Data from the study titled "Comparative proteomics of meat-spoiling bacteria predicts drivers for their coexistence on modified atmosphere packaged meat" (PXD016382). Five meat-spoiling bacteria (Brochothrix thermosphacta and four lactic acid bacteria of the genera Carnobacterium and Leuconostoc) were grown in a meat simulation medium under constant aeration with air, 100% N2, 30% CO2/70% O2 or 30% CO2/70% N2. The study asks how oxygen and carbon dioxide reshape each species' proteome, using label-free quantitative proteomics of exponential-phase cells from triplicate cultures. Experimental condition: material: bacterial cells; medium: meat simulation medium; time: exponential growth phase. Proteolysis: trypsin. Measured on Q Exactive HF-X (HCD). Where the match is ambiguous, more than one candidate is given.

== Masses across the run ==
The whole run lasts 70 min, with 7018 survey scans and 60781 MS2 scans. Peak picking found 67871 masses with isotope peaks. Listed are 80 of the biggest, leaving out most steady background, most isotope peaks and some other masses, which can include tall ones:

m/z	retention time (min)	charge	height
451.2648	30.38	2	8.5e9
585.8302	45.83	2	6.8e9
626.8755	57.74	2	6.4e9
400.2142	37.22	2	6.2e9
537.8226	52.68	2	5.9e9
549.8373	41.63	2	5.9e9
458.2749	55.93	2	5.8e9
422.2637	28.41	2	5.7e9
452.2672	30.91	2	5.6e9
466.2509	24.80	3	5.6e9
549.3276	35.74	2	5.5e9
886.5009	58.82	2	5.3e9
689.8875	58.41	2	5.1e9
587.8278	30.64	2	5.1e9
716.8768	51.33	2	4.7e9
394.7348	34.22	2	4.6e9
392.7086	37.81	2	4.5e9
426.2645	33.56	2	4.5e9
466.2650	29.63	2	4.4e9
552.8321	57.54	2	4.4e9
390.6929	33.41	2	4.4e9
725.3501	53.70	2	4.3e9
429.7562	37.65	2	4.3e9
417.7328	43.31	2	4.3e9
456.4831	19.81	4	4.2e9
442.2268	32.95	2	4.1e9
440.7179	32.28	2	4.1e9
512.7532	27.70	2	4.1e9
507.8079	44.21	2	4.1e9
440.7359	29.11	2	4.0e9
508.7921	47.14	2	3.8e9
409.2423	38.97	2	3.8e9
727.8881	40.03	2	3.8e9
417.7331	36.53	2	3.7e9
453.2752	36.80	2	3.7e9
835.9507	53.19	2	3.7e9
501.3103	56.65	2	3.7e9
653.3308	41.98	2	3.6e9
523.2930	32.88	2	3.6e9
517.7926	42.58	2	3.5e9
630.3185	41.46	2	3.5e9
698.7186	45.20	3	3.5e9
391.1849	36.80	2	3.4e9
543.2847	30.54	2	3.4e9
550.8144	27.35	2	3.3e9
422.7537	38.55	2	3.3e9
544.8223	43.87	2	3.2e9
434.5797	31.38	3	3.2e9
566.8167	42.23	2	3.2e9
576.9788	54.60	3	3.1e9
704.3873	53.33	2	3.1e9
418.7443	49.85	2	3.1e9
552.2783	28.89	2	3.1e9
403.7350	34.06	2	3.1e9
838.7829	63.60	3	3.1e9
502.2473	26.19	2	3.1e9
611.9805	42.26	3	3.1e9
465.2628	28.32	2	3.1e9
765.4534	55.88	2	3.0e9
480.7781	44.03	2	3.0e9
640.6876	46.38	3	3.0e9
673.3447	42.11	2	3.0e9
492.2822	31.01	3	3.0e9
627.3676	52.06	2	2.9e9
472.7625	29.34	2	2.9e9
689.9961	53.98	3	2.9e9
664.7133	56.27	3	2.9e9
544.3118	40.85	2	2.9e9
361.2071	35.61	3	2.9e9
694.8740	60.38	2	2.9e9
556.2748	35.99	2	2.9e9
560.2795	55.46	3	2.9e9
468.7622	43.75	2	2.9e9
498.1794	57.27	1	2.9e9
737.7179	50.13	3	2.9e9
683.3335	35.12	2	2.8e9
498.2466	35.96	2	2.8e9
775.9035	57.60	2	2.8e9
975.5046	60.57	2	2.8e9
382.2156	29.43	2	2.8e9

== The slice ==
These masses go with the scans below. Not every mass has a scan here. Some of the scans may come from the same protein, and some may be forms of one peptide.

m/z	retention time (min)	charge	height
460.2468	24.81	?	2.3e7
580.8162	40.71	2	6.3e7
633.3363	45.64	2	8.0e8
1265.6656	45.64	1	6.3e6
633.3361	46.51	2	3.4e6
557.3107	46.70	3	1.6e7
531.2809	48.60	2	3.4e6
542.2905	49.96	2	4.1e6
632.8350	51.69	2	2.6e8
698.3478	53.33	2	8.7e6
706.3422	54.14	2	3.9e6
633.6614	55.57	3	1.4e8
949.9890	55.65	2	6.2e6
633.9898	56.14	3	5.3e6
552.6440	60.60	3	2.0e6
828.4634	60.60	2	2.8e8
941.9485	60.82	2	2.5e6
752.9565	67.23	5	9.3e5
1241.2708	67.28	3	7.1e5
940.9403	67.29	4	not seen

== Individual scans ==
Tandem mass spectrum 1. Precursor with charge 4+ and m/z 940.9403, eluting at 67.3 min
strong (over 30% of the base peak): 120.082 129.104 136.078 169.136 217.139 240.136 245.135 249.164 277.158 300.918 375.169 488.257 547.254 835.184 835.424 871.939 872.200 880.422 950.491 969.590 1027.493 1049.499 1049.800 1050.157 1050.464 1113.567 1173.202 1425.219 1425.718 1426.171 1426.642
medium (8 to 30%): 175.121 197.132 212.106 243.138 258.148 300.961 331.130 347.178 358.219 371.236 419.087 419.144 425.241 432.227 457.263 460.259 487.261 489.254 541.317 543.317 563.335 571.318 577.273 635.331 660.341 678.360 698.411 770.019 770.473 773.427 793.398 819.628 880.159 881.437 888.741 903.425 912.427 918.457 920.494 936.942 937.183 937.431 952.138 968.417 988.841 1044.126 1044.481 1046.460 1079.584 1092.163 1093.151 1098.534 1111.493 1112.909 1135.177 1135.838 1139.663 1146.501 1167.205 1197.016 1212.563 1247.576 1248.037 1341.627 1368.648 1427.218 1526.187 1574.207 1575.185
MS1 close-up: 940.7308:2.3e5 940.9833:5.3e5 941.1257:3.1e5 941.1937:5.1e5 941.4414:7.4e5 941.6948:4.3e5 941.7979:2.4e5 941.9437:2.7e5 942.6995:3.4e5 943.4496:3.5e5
Match: LMIEKPFGTSYTTAEELQNDLENAFSDDQLFR and a calcium ion in place of two protons (+37.947 Da), position not fixed by the fragments (toss-up, 40%) or other (toss-up, 60%)
Source protein: Glucose-6-phosphate 1-dehydrogenase (zwf, A0AB35FZT4), if the peptide is right
What each peak is: 175.121 [y1], 563.335 [y4], 678.360 [y5], 793.398 [y6], 880.422 [y7], 1027.493 [y8], 1098.534 [y9], 1212.563 [y10], 1341.627 [y11], 1046.460 [y17(2+)], 1146.501 [y19(2+)], 1197.016 [y20(2+)], 1092.163 [y28(3+)], 1135.177 [y29(3+)], 245.135 [b2], 358.219 [b3], 487.261 [b4], 835.424 [b15(2+)], 660.341 [y5-18], 217.139 [a2], 120.082 [imm. F], 136.078 [imm. Y]

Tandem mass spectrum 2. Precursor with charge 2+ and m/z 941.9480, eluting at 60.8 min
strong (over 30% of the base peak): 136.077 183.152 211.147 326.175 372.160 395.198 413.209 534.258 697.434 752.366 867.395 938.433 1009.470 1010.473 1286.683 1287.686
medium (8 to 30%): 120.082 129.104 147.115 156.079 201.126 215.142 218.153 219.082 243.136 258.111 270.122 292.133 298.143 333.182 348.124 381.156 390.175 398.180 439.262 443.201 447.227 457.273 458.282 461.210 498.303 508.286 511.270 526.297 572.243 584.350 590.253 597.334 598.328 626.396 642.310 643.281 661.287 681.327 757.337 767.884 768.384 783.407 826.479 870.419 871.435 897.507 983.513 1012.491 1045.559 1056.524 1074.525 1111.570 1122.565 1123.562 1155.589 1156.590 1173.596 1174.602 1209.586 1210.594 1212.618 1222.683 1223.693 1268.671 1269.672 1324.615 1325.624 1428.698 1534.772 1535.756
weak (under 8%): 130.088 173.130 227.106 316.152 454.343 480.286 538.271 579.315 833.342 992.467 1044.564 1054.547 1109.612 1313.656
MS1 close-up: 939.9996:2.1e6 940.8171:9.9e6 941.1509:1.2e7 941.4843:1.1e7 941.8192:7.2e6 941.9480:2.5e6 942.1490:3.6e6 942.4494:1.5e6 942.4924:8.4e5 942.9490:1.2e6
Match: AGYYDTTGALLDMIQNH (very likely, 90%)
Source protein: Glucose-6-phosphate 1-dehydrogenase (zwf, A0AB35FZT4)
What each peak is: 156.079 [y1], 270.122 [y2], 398.180 [y3], 511.270 [y4], 642.310 [y5], 757.337 [y6], 870.419 [y7], 983.513 [y8], 1054.547 [y9], 1111.570 [y10], 1212.618 [y11], 1313.656 [y12], 1428.698 [y13], 292.133 [b3], 381.156 [y3-17], 136.077 [imm. Y]

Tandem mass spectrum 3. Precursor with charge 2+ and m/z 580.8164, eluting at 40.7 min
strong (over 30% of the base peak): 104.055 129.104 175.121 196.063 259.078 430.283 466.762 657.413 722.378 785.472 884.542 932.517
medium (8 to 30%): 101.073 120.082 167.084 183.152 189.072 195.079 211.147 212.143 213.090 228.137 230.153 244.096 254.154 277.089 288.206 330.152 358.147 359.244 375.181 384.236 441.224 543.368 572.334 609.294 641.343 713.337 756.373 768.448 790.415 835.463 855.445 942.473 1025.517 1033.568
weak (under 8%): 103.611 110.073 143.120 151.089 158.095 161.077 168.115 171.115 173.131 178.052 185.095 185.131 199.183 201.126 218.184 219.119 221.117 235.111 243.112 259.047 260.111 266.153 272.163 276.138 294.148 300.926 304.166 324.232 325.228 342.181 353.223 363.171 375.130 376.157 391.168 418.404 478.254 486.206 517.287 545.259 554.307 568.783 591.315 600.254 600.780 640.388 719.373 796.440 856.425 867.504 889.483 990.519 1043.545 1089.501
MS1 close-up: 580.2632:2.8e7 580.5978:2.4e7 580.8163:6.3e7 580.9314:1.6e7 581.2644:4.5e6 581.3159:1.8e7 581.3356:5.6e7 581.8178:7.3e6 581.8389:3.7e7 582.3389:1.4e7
Match: EM[+15.9949]VQNIAALR (near certain, 99%)
Source protein: Glucose-6-phosphate 1-dehydrogenase (zwf, A0AB35FZT4)
What each peak is: 175.121 [y1], 288.206 [y2], 359.244 [y3], 430.283 [y4], 543.368 [y5], 657.413 [y6], 785.472 [y7], 884.542 [y8], 277.089 [b2], 376.157 [b3], 158.095 [y1-17], 640.388 [y6-17], 768.448 [y7-17], 213.090 [b2-64], 259.078 [b2-18], 358.147 [b3-18], 486.206 [b4-18], 600.254 [b5-18], 713.337 [b6-18], 342.181 [int VQN], 101.073 [imm. Q], 104.055 [imm. M]
Looks chimeric with: GLTVAQSTDLR [z=2] - 171.115 [b2], 272.163 [b3], 591.315 [y5], 719.373 [y6], 790.415 [y7], 889.483 [y8]

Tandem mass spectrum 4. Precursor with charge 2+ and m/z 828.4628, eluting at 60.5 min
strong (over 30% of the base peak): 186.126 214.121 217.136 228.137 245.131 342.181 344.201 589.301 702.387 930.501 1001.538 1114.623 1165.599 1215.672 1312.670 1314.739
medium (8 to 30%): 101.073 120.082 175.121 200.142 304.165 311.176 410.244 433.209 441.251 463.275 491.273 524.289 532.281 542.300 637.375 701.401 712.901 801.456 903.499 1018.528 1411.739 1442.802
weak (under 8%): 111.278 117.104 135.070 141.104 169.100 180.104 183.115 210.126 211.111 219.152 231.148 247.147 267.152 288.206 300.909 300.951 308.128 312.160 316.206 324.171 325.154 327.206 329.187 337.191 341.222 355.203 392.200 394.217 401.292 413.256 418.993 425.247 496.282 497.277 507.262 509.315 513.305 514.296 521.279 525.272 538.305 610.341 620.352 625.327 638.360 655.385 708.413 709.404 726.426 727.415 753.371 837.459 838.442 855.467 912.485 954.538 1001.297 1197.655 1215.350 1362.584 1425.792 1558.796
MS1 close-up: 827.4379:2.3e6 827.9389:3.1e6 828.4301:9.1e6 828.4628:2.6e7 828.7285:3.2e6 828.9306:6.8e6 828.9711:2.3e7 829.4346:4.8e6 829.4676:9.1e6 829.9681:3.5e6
Match: NVQVTLAEVLGVEER (near certain, 99%)
Source protein: Glucose-6-phosphate 1-dehydrogenase (zwf, A0AB35FZT4)
What each peak is: 175.121 [y1], 304.165 [y2], 433.209 [y3], 532.281 [y4], 589.301 [y5], 702.387 [y6], 801.456 [y7], 930.501 [y8], 1001.538 [y9], 1114.623 [y10], 1215.672 [y11], 1314.739 [y12], 1442.802 [y13], 214.121 [b2], 342.181 [b3], 441.251 [b4], 542.300 [b5], 655.385 [b6], 726.426 [b7], 855.467 [b8], 954.538 [b9], 912.485 [y8-18], 1197.655 [y11-18], 712.901 [y13-18(2+)], 324.171 [b3-18], 325.154 [b3-17], 524.289 [b5-18], 525.272 [b5-17], 637.375 [b6-18], 638.360 [b6-17], 708.413 [b7-18], 837.459 [b8-18], 838.442 [b8-17], 186.126 [a2], 413.256 [a4], 200.142 [int VQ-28], 228.137 [int VQ], 311.176 [int QVT-18], 327.206 [int VQV], 329.187 [int QVT], 101.073 [imm. Q]

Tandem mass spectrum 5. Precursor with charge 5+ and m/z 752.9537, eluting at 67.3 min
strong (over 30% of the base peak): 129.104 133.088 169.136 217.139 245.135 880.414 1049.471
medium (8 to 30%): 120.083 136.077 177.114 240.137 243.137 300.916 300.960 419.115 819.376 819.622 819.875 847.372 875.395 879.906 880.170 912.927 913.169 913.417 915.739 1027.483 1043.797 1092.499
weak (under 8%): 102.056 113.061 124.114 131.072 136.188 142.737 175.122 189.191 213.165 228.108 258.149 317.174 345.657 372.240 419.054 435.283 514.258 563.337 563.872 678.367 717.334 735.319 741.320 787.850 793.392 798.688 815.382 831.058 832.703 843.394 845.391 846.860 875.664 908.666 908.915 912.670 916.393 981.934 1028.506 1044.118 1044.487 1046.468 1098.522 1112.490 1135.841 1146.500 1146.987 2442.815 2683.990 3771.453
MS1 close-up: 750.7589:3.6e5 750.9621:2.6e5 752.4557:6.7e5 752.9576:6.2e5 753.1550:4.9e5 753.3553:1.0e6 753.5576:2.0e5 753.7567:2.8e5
Match: LMIEKPFGTSYTTAEELQNDLENAFSDDQLFR with a calcium ion in place of two protons (+37.947 Da) (unlocalised) (toss-up, 40%) or other (toss-up, 60%)
Source protein: Glucose-6-phosphate 1-dehydrogenase (zwf, A0AB35FZT4), if the peptide is right
What each peak is: 175.122 [y1], 435.283 [y3], 563.337 [y4], 678.367 [y5], 793.392 [y6], 880.414 [y7], 1027.483 [y8], 514.258 [y8(2+)], 1098.522 [y9], 981.934 [y16(2+)], 1046.468 [y17(2+)], 1146.500 [y19(2+)], 245.135 [b2], 916.393 [y15-18(2+)], 217.139 [a2], 102.056 [imm. E], 120.083 [imm. F], 136.077 [imm. Y]

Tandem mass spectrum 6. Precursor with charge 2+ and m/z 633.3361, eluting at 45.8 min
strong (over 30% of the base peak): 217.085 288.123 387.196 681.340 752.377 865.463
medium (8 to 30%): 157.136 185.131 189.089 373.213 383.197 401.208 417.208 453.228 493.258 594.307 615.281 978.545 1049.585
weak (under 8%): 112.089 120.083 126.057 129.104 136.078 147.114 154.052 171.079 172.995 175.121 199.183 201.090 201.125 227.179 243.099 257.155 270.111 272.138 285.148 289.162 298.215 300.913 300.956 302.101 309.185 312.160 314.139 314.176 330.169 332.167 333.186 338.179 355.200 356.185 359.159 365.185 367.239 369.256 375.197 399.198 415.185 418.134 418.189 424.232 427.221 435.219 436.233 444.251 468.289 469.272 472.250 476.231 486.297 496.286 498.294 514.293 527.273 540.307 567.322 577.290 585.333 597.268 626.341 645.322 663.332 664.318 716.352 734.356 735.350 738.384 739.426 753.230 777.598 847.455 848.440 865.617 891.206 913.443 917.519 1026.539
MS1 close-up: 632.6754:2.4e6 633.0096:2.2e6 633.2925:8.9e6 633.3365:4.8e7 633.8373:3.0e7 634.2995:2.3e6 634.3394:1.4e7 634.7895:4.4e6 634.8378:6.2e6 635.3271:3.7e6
Match: SEALLASTGFNR (near certain, 99%)
Source protein: Glucose-6-phosphate 1-dehydrogenase (zwf, A0AB35FZT4)
What each peak is: 175.121 [y1], 289.162 [y2], 436.233 [y3], 493.258 [y4], 594.307 [y5], 681.340 [y6], 752.377 [y7], 865.463 [y8], 978.545 [y9], 1049.585 [y10], 217.085 [b2], 288.123 [b3], 401.208 [b4], 514.293 [b5], 585.333 [b6], 272.138 [y2-17], 476.231 [y4-17], 663.332 [y6-18], 664.318 [y6-17], 332.167 [y6-18(2+)], 735.350 [y7-17], 847.455 [y8-18], 848.440 [y8-17], 424.232 [y8-18(2+)], 270.111 [b3-18], 383.197 [b4-18], 496.286 [b5-18], 567.322 [b6-18], 189.089 [a2], 373.213 [a4], 486.297 [a5], 157.136 [int AL-28], 185.131 [int AL], 199.183 [int LL-28], 201.090 [int EA], 227.179 [int LL], 298.215 [int ALL], 314.176 [int EAL], 369.256 [int ALLA], 112.089 [imm. R-17], 120.083 [imm. F]

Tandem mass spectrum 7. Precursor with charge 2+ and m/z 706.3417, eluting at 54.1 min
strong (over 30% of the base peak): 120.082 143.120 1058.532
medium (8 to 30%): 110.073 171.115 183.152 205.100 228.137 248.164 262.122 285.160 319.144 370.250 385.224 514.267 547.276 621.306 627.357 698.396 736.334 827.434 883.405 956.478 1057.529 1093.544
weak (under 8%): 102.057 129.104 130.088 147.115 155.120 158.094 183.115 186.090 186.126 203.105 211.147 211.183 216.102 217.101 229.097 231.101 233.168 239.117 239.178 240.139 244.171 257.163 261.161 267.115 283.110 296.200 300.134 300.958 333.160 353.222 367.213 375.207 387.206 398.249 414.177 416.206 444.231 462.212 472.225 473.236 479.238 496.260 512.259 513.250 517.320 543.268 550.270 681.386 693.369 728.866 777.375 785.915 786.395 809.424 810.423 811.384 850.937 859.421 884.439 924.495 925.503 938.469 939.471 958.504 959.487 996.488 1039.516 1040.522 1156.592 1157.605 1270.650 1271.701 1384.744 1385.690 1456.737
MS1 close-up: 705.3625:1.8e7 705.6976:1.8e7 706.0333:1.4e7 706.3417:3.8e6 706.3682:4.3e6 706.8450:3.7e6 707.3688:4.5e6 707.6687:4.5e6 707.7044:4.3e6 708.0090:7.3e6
Match: FGNPIFDAAW[+31.9898]NK (very likely, 90%)
Source protein: Glucose-6-phosphate 1-dehydrogenase (zwf, A0AB35FZT4)
What each peak is: 147.115 [y1], 261.161 [y2], 550.270 [y4], 621.306 [y5], 736.334 [y6], 883.405 [y7], 996.488 [y8], 1093.544 [y9], 547.276 [y9(2+)], 205.100 [b2], 319.144 [b3], 129.104 [y1-18], 130.088 [y1-17], 512.259 [b5-17], 120.082 [imm. F]

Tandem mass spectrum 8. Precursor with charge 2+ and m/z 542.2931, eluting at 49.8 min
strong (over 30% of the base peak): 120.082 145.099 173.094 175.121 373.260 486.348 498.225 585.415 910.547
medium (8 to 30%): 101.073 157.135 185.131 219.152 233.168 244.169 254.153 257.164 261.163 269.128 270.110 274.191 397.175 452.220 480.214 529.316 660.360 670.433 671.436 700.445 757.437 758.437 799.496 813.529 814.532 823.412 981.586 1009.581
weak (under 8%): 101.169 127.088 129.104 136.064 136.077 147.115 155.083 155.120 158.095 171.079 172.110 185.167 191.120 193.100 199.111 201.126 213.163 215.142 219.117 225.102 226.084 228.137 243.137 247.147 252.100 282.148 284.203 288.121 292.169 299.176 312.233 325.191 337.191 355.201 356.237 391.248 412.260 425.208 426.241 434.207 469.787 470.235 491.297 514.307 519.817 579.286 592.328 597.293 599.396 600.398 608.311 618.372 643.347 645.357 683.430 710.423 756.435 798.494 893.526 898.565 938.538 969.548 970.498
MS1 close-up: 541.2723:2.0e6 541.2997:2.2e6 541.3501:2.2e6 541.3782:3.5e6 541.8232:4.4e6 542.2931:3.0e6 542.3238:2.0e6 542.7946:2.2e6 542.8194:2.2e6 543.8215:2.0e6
Match: IFYMSVAPR (very likely, 90%)
Source protein: Glucose-6-phosphate 1-dehydrogenase (zwf, A0AB35FZT4)
What each peak is: 175.121 [y1], 529.316 [y5], 660.360 [y6], 970.498 [y8], 261.163 [b2], 158.095 [y1-17], 233.168 [a2], 120.082 [imm. F], 136.077 [imm. Y]

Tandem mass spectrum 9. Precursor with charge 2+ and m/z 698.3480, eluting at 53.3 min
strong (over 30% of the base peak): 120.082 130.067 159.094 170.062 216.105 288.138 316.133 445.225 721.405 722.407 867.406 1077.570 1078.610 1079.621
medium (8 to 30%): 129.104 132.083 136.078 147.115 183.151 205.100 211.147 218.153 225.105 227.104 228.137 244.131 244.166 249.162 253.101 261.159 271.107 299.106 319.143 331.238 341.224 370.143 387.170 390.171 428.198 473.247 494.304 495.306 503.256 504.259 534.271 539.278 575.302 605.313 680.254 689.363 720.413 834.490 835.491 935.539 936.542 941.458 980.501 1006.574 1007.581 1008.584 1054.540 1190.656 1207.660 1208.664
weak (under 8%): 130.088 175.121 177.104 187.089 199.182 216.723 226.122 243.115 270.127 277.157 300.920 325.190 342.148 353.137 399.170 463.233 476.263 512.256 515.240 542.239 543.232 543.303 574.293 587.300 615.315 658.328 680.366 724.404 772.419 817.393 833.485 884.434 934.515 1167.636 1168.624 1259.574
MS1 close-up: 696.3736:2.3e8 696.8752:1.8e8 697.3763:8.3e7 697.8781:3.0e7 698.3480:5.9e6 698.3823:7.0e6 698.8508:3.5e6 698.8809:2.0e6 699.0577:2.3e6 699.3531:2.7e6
Compared with scan 7, the neutral mass is about 15.99 Da lighter. Shared peaks include scan 7's b2, b3, y1 and y2. Shifted by that mass, divided by the ion's charge: scan 7's y4 to 534.271, y5 to 605.313, y7 to 867.406, y8 to 980.501, y9(2+) to 539.278.
Match: FGNPIFDAAW[+15.9949]NK (likely, 75%) or other (long shot, 25%)
Source protein: Glucose-6-phosphate 1-dehydrogenase (zwf, A0AB35FZT4), if the peptide is right
What each peak is: 147.115 [y1], 261.159 [y2], 463.233 [y3], 534.271 [y4], 605.313 [y5], 867.406 [y7], 980.501 [y8], 539.278 [y9(2+)], 205.100 [b2], 319.143 [b3], 129.104 [y1-18], 130.088 [y1-17], 244.131 [y2-17], 445.225 [y3-18], 587.300 [y10-18(2+)], 187.089 [b2-18], 399.170 [b4-17], 512.256 [b5-17], 177.104 [a2], 325.190 [int NPI], 473.247 [int PIFD], 120.082 [imm. F], 159.094 [imm. W]

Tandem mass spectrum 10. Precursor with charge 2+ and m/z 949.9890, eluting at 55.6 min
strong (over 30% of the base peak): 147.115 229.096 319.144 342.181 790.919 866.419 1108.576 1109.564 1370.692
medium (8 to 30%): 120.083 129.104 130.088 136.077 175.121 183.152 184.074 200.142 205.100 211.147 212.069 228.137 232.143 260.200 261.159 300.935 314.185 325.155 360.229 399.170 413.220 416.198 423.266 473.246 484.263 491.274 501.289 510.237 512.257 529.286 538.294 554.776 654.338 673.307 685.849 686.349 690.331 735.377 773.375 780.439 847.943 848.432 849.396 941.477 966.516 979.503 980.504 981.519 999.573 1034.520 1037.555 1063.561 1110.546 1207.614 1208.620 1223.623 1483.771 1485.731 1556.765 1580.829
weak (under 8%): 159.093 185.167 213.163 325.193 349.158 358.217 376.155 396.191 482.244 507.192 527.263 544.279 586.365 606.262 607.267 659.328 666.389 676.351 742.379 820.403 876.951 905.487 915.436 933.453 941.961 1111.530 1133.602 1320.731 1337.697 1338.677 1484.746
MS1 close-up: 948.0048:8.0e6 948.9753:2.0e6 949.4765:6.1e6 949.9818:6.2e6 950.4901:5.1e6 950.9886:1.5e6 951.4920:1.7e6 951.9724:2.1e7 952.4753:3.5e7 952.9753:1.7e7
Relative to scan 7, this peptide measures about 487.29 Da heavier. Shared peaks include that scan's b2, b3 and y1. Moved by the same mass: scan 7's y4 to 1037.555 (y8 here), y6 to 1223.623 (y10 here), y7 to 1370.692 (y11 here), y8 to 1483.771 (y12 here), y9 to 1580.829 (y13 here).
Match: FGNPIFDAAWNKDYIK (near certain, 99%)
Source protein: Glucose-6-phosphate 1-dehydrogenase (zwf, A0AB35FZT4)
What each peak is: 147.115 [y1], 260.200 [y2], 423.266 [y3], 538.294 [y4], 666.389 [y5], 780.439 [y6], 966.516 [y7], 1037.555 [y8], 1223.623 [y10], 1370.692 [y11], 685.849 [y11(2+)], 1483.771 [y12], 1580.829 [y13], 790.919 [y13(2+)], 847.943 [y14(2+)], 205.100 [b2], 319.144 [b3], 416.198 [b4], 529.286 [b5], 676.351 [b6], 933.453 [b9], 129.104 [y1-18], 130.088 [y1-17], 399.170 [b4-17], 512.257 [b5-17], 659.328 [b6-17], 773.375 [b7-18], 501.289 [a5], 941.477 [p-17(2+)], 325.193 [int NPI], 358.217 [int PIF], 473.246 [int PIFD], 120.083 [imm. F], 136.077 [imm. Y], 159.093 [imm. W], 686.349 [y11(2+) iso1]

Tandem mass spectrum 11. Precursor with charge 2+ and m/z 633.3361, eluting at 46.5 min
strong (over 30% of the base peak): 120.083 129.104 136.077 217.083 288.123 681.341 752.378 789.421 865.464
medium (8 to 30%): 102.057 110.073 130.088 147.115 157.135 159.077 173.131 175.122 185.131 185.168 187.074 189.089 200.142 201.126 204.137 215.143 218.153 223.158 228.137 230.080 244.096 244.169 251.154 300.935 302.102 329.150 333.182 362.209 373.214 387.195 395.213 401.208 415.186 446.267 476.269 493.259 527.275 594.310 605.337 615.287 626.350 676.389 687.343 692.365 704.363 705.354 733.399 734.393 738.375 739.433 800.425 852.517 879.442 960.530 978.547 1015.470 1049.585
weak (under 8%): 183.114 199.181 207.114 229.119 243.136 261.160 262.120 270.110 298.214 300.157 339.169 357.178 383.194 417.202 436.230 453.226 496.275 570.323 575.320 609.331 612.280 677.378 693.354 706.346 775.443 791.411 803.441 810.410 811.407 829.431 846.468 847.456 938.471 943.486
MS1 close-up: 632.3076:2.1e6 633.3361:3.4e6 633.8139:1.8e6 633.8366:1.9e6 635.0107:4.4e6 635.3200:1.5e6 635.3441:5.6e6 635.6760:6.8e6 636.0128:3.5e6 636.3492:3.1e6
Same precursor as scan 6. Shared peaks include that scan's y3, y4, y5, y6, y7, y8, y9 and y10.
Match: SEALLASTGFNR (near certain, 99%)
Source protein: Glucose-6-phosphate 1-dehydrogenase (zwf, A0AB35FZT4)
What each peak is: 175.122 [y1], 436.230 [y3], 493.259 [y4], 594.310 [y5], 681.341 [y6], 752.378 [y7], 865.464 [y8], 978.547 [y9], 1049.585 [y10], 217.083 [b2], 288.123 [b3], 401.208 [b4], 847.456 [y8-18], 960.530 [y9-18], 270.110 [b3-18], 383.194 [b4-18], 189.089 [a2], 373.214 [a4], 298.214 [int ALL], 102.057 [imm. E], 120.083 [imm. F]
Looks chimeric with: KLAEGAYINFPSGSVTGGK [z=3] - 147.115 [y1], 204.137 [y2], 261.160 [y3], 362.209 [y4], 605.337 [y7], 692.365 [y8], 733.399 [b7], 789.421 [y9]

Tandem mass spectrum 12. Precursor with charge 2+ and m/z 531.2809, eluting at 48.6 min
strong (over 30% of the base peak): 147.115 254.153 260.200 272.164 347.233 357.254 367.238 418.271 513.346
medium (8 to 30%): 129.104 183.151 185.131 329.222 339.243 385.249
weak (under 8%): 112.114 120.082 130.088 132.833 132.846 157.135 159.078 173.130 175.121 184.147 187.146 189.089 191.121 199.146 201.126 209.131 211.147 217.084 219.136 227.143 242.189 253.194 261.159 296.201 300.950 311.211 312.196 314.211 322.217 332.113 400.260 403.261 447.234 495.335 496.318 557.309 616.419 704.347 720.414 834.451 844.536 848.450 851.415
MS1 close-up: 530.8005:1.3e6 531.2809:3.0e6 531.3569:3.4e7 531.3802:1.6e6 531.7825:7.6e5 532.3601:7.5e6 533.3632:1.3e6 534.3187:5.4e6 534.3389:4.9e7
Match: PIFDAAWNK (toss-up, 60%) or other (toss-up, 40%)
Source protein: Glucose-6-phosphate 1-dehydrogenase (zwf, A0AB35FZT4), if the peptide is right
What each peak is: 147.115 [y1], 261.159 [y2], 704.347 [y6], 851.415 [y7], 211.147 [b2], 129.104 [y1-18], 130.088 [y1-17], 183.151 [a2], 120.082 [imm. F]

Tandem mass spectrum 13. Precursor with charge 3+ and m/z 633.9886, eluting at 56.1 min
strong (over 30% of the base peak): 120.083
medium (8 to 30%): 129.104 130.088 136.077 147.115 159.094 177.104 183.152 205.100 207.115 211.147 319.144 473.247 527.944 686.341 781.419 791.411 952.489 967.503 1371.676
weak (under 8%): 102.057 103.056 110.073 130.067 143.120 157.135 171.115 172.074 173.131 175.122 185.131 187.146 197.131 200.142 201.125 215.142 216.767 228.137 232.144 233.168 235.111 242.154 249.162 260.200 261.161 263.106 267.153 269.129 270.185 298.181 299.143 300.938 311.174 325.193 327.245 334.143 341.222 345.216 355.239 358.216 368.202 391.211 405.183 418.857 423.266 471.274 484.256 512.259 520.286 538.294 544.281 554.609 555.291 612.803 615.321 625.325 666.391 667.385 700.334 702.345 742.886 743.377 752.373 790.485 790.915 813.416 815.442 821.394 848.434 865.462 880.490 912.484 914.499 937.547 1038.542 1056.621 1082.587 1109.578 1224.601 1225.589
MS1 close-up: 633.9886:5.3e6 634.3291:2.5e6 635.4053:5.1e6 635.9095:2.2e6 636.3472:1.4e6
Compared with scan 10, the neutral mass is about 0.98 Da heavier. The peaks in common include scan 10's b2, b3, y1, y2, y3, y4 and y5. Moved by the same mass: that scan's y6 to 781.419, y7 to 967.503, y8 to 1038.542, y10 to 1224.601, y11 to 1371.676.
Match: FGNPIFDAAWN[+0.9840]KDYIK (near certain, 99%)
Source protein: Glucose-6-phosphate 1-dehydrogenase (zwf, A0AB35FZT4)
What each peak is: 147.115 [y1], 260.200 [y2], 423.266 [y3], 538.294 [y4], 666.391 [y5], 781.419 [y6], 391.211 [y6(2+)], 967.503 [y7], 484.256 [y7(2+)], 1038.542 [y8], 1109.578 [y9], 555.291 [y9(2+)], 1224.601 [y10], 612.803 [y10(2+)], 1371.676 [y11], 686.341 [y11(2+)], 742.886 [y12(2+)], 791.411 [y13(2+)], 527.944 [y13(3+)], 848.434 [y14(2+)], 205.100 [b2], 319.144 [b3], 129.104 [y1-18], 130.088 [y1-17], 520.286 [y4-18], 512.259 [b5-17], 177.104 [a2], 172.074 [int GN], 183.152 [int PI-28], 211.147 [int PI], 233.168 [int IF-28], 235.111 [int FD-28], 261.161 [int IF], 263.106 [int FD], 269.129 [int GNP], 325.193 [int NPI], 334.143 [int FDA], 358.216 [int PIF], 405.183 [int FDAA], 473.247 [int PIFD], 544.281 [int PIFDA], 615.321 [int PIFDAA], 120.083 [imm. F], 136.077 [imm. Y], 159.094 [imm. W]

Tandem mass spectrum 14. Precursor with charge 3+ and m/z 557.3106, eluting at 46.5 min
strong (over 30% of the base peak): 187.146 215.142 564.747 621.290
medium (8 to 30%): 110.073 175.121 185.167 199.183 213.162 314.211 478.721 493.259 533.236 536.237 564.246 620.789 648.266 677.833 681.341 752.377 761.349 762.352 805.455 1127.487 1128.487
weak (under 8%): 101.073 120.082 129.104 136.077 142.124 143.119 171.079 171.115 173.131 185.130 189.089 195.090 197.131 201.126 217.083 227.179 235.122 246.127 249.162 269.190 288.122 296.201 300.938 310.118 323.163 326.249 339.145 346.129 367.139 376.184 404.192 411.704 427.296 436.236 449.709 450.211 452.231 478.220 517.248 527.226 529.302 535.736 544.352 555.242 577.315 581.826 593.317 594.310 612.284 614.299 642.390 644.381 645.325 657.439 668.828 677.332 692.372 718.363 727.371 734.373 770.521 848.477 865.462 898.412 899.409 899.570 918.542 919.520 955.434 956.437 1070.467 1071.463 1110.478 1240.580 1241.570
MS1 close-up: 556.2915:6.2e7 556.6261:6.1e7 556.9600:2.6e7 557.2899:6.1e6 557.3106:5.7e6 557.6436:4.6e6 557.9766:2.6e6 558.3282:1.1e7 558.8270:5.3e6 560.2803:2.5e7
Relative to scan 6, the neutral mass is about 404.25 Da heavier. Shared peaks include that scan's y1, y3, y4, y5, y6, y7 and y8. Moved by the same mass: that scan's b3 to 692.372 (b6 here), b4 to 805.455 (b7 here), b5 to 918.542 (b8 here).
Match: YLKSEALLASTGFNR (very likely, 90%)
Source protein: Glucose-6-phosphate 1-dehydrogenase (zwf, A0AB35FZT4)
What each peak is: 175.121 [y1], 436.236 [y3], 493.259 [y4], 594.310 [y5], 681.341 [y6], 752.377 [y7], 865.462 [y8], 692.372 [b6], 805.455 [b7], 918.542 [b8], 734.373 [y7-18], 249.162 [a2], 120.082 [imm. F], 136.077 [imm. Y]

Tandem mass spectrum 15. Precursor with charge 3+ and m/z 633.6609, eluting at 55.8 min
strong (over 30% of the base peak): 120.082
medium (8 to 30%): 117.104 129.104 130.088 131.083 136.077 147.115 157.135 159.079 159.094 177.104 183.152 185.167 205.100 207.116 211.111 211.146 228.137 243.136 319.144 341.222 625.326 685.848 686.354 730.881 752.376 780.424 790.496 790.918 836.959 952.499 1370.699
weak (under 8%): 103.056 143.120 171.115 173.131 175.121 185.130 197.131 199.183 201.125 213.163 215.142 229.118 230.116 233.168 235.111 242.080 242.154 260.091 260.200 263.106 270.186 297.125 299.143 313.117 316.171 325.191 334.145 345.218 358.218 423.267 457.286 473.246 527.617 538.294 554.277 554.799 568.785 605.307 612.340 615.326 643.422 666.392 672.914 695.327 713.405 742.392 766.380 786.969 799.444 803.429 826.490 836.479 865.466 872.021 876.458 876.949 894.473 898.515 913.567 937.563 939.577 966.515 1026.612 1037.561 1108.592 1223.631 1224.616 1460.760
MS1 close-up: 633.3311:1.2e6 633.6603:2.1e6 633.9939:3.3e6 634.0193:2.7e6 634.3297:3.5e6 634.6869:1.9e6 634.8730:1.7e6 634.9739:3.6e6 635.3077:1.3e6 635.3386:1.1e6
The same neutral mass as scan 10, at another charge and at about the same time. The peaks in common include that scan's y4, y5, y7, y8, y10, y11, y11(2+) and y13(2+).
Match: FGNPIFDAAWNKDYIK (near certain, 99%)
Source protein: Glucose-6-phosphate 1-dehydrogenase (zwf, A0AB35FZT4)
What each peak is: 147.115 [y1], 260.200 [y2], 423.267 [y3], 538.294 [y4], 666.392 [y5], 966.515 [y7], 1037.561 [y8], 1108.592 [y9], 554.799 [y9(2+)], 1223.631 [y10], 1370.699 [y11], 685.848 [y11(2+)], 742.392 [y12(2+)], 790.918 [y13(2+)], 527.617 [y13(3+)], 876.458 [y15(2+)], 205.100 [b2], 319.144 [b3], 129.104 [y1-18], 130.088 [y1-17], 177.104 [a2], 325.191 [int NPI], 334.145 [int FDA], 358.218 [int PIF], 473.246 [int PIFD], 615.326 [int PIFDAA], 120.082 [imm. F], 136.077 [imm. Y], 159.094 [imm. W]

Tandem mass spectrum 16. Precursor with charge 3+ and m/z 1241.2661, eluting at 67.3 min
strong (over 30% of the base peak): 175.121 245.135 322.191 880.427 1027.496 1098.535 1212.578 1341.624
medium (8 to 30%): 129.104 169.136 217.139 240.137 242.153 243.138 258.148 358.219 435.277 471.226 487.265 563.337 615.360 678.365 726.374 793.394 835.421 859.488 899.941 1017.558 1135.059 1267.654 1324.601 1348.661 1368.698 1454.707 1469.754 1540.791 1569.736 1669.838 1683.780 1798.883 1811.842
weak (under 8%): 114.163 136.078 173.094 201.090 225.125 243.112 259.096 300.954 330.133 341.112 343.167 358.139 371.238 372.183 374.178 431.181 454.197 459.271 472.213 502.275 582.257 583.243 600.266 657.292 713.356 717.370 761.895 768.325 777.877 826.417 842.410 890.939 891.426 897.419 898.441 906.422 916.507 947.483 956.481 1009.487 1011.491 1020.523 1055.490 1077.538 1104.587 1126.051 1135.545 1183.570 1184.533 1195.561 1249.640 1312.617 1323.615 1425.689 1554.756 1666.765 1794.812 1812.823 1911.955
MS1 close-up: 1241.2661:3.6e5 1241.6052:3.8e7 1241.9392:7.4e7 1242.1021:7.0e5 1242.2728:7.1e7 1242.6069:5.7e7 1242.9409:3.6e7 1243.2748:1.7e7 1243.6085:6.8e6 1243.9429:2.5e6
Match: no reliable match

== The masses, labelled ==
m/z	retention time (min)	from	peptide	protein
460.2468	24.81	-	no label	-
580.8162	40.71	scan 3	EM[+15.9949]VQNIAALR	zwf
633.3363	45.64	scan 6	SEALLASTGFNR	zwf
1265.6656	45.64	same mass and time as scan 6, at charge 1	SEALLASTGFNR	zwf
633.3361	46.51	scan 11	SEALLASTGFNR	zwf
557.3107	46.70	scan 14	YLKSEALLASTGFNR	zwf
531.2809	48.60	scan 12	PIFDAAWNK (uncertain)	zwf, if the peptide is right
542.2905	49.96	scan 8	IFYMSVAPR	zwf
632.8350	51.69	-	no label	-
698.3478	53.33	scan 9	FGNPIFDAAW[+15.9949]NK (uncertain)	zwf, if the peptide is right
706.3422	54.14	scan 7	FGNPIFDAAW[+31.9898]NK	zwf
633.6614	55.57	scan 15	FGNPIFDAAWNKDYIK	zwf
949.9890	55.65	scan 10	FGNPIFDAAWNKDYIK	zwf
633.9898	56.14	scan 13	FGNPIFDAAWN[+0.9840]KDYIK	zwf
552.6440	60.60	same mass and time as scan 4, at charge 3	NVQVTLAEVLGVEER	zwf
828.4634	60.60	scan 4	NVQVTLAEVLGVEER	zwf
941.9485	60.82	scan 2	AGYYDTTGALLDMIQNH	zwf
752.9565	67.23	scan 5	LMIEKPFGTSYTTAEELQNDLENAFSDDQLFR and a calcium ion in place of two protons (+37.947 Da), position not fixed by the fragments (only a guess)	zwf, if the peptide is right
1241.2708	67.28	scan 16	no label	-
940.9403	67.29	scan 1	LMIEKPFGTSYTTAEELQNDLENAFSDDQLFR and a calcium ion in place of two protons (+37.947 Da), position not fixed by the fragments (only a guess)	zwf, if the peptide is right

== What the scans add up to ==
- Scans 2, 3, 4, 6, 7, 8, 10, 11, 13, 14 and 15: 8 peptides of Glucose-6-phosphate 1-dehydrogenase (zwf, A0AB35FZT4). These scans cover residues 114-122, 130-144 and 184-241 of its 486 residues. Scans 1, 5, 9 and 12 may belong here too.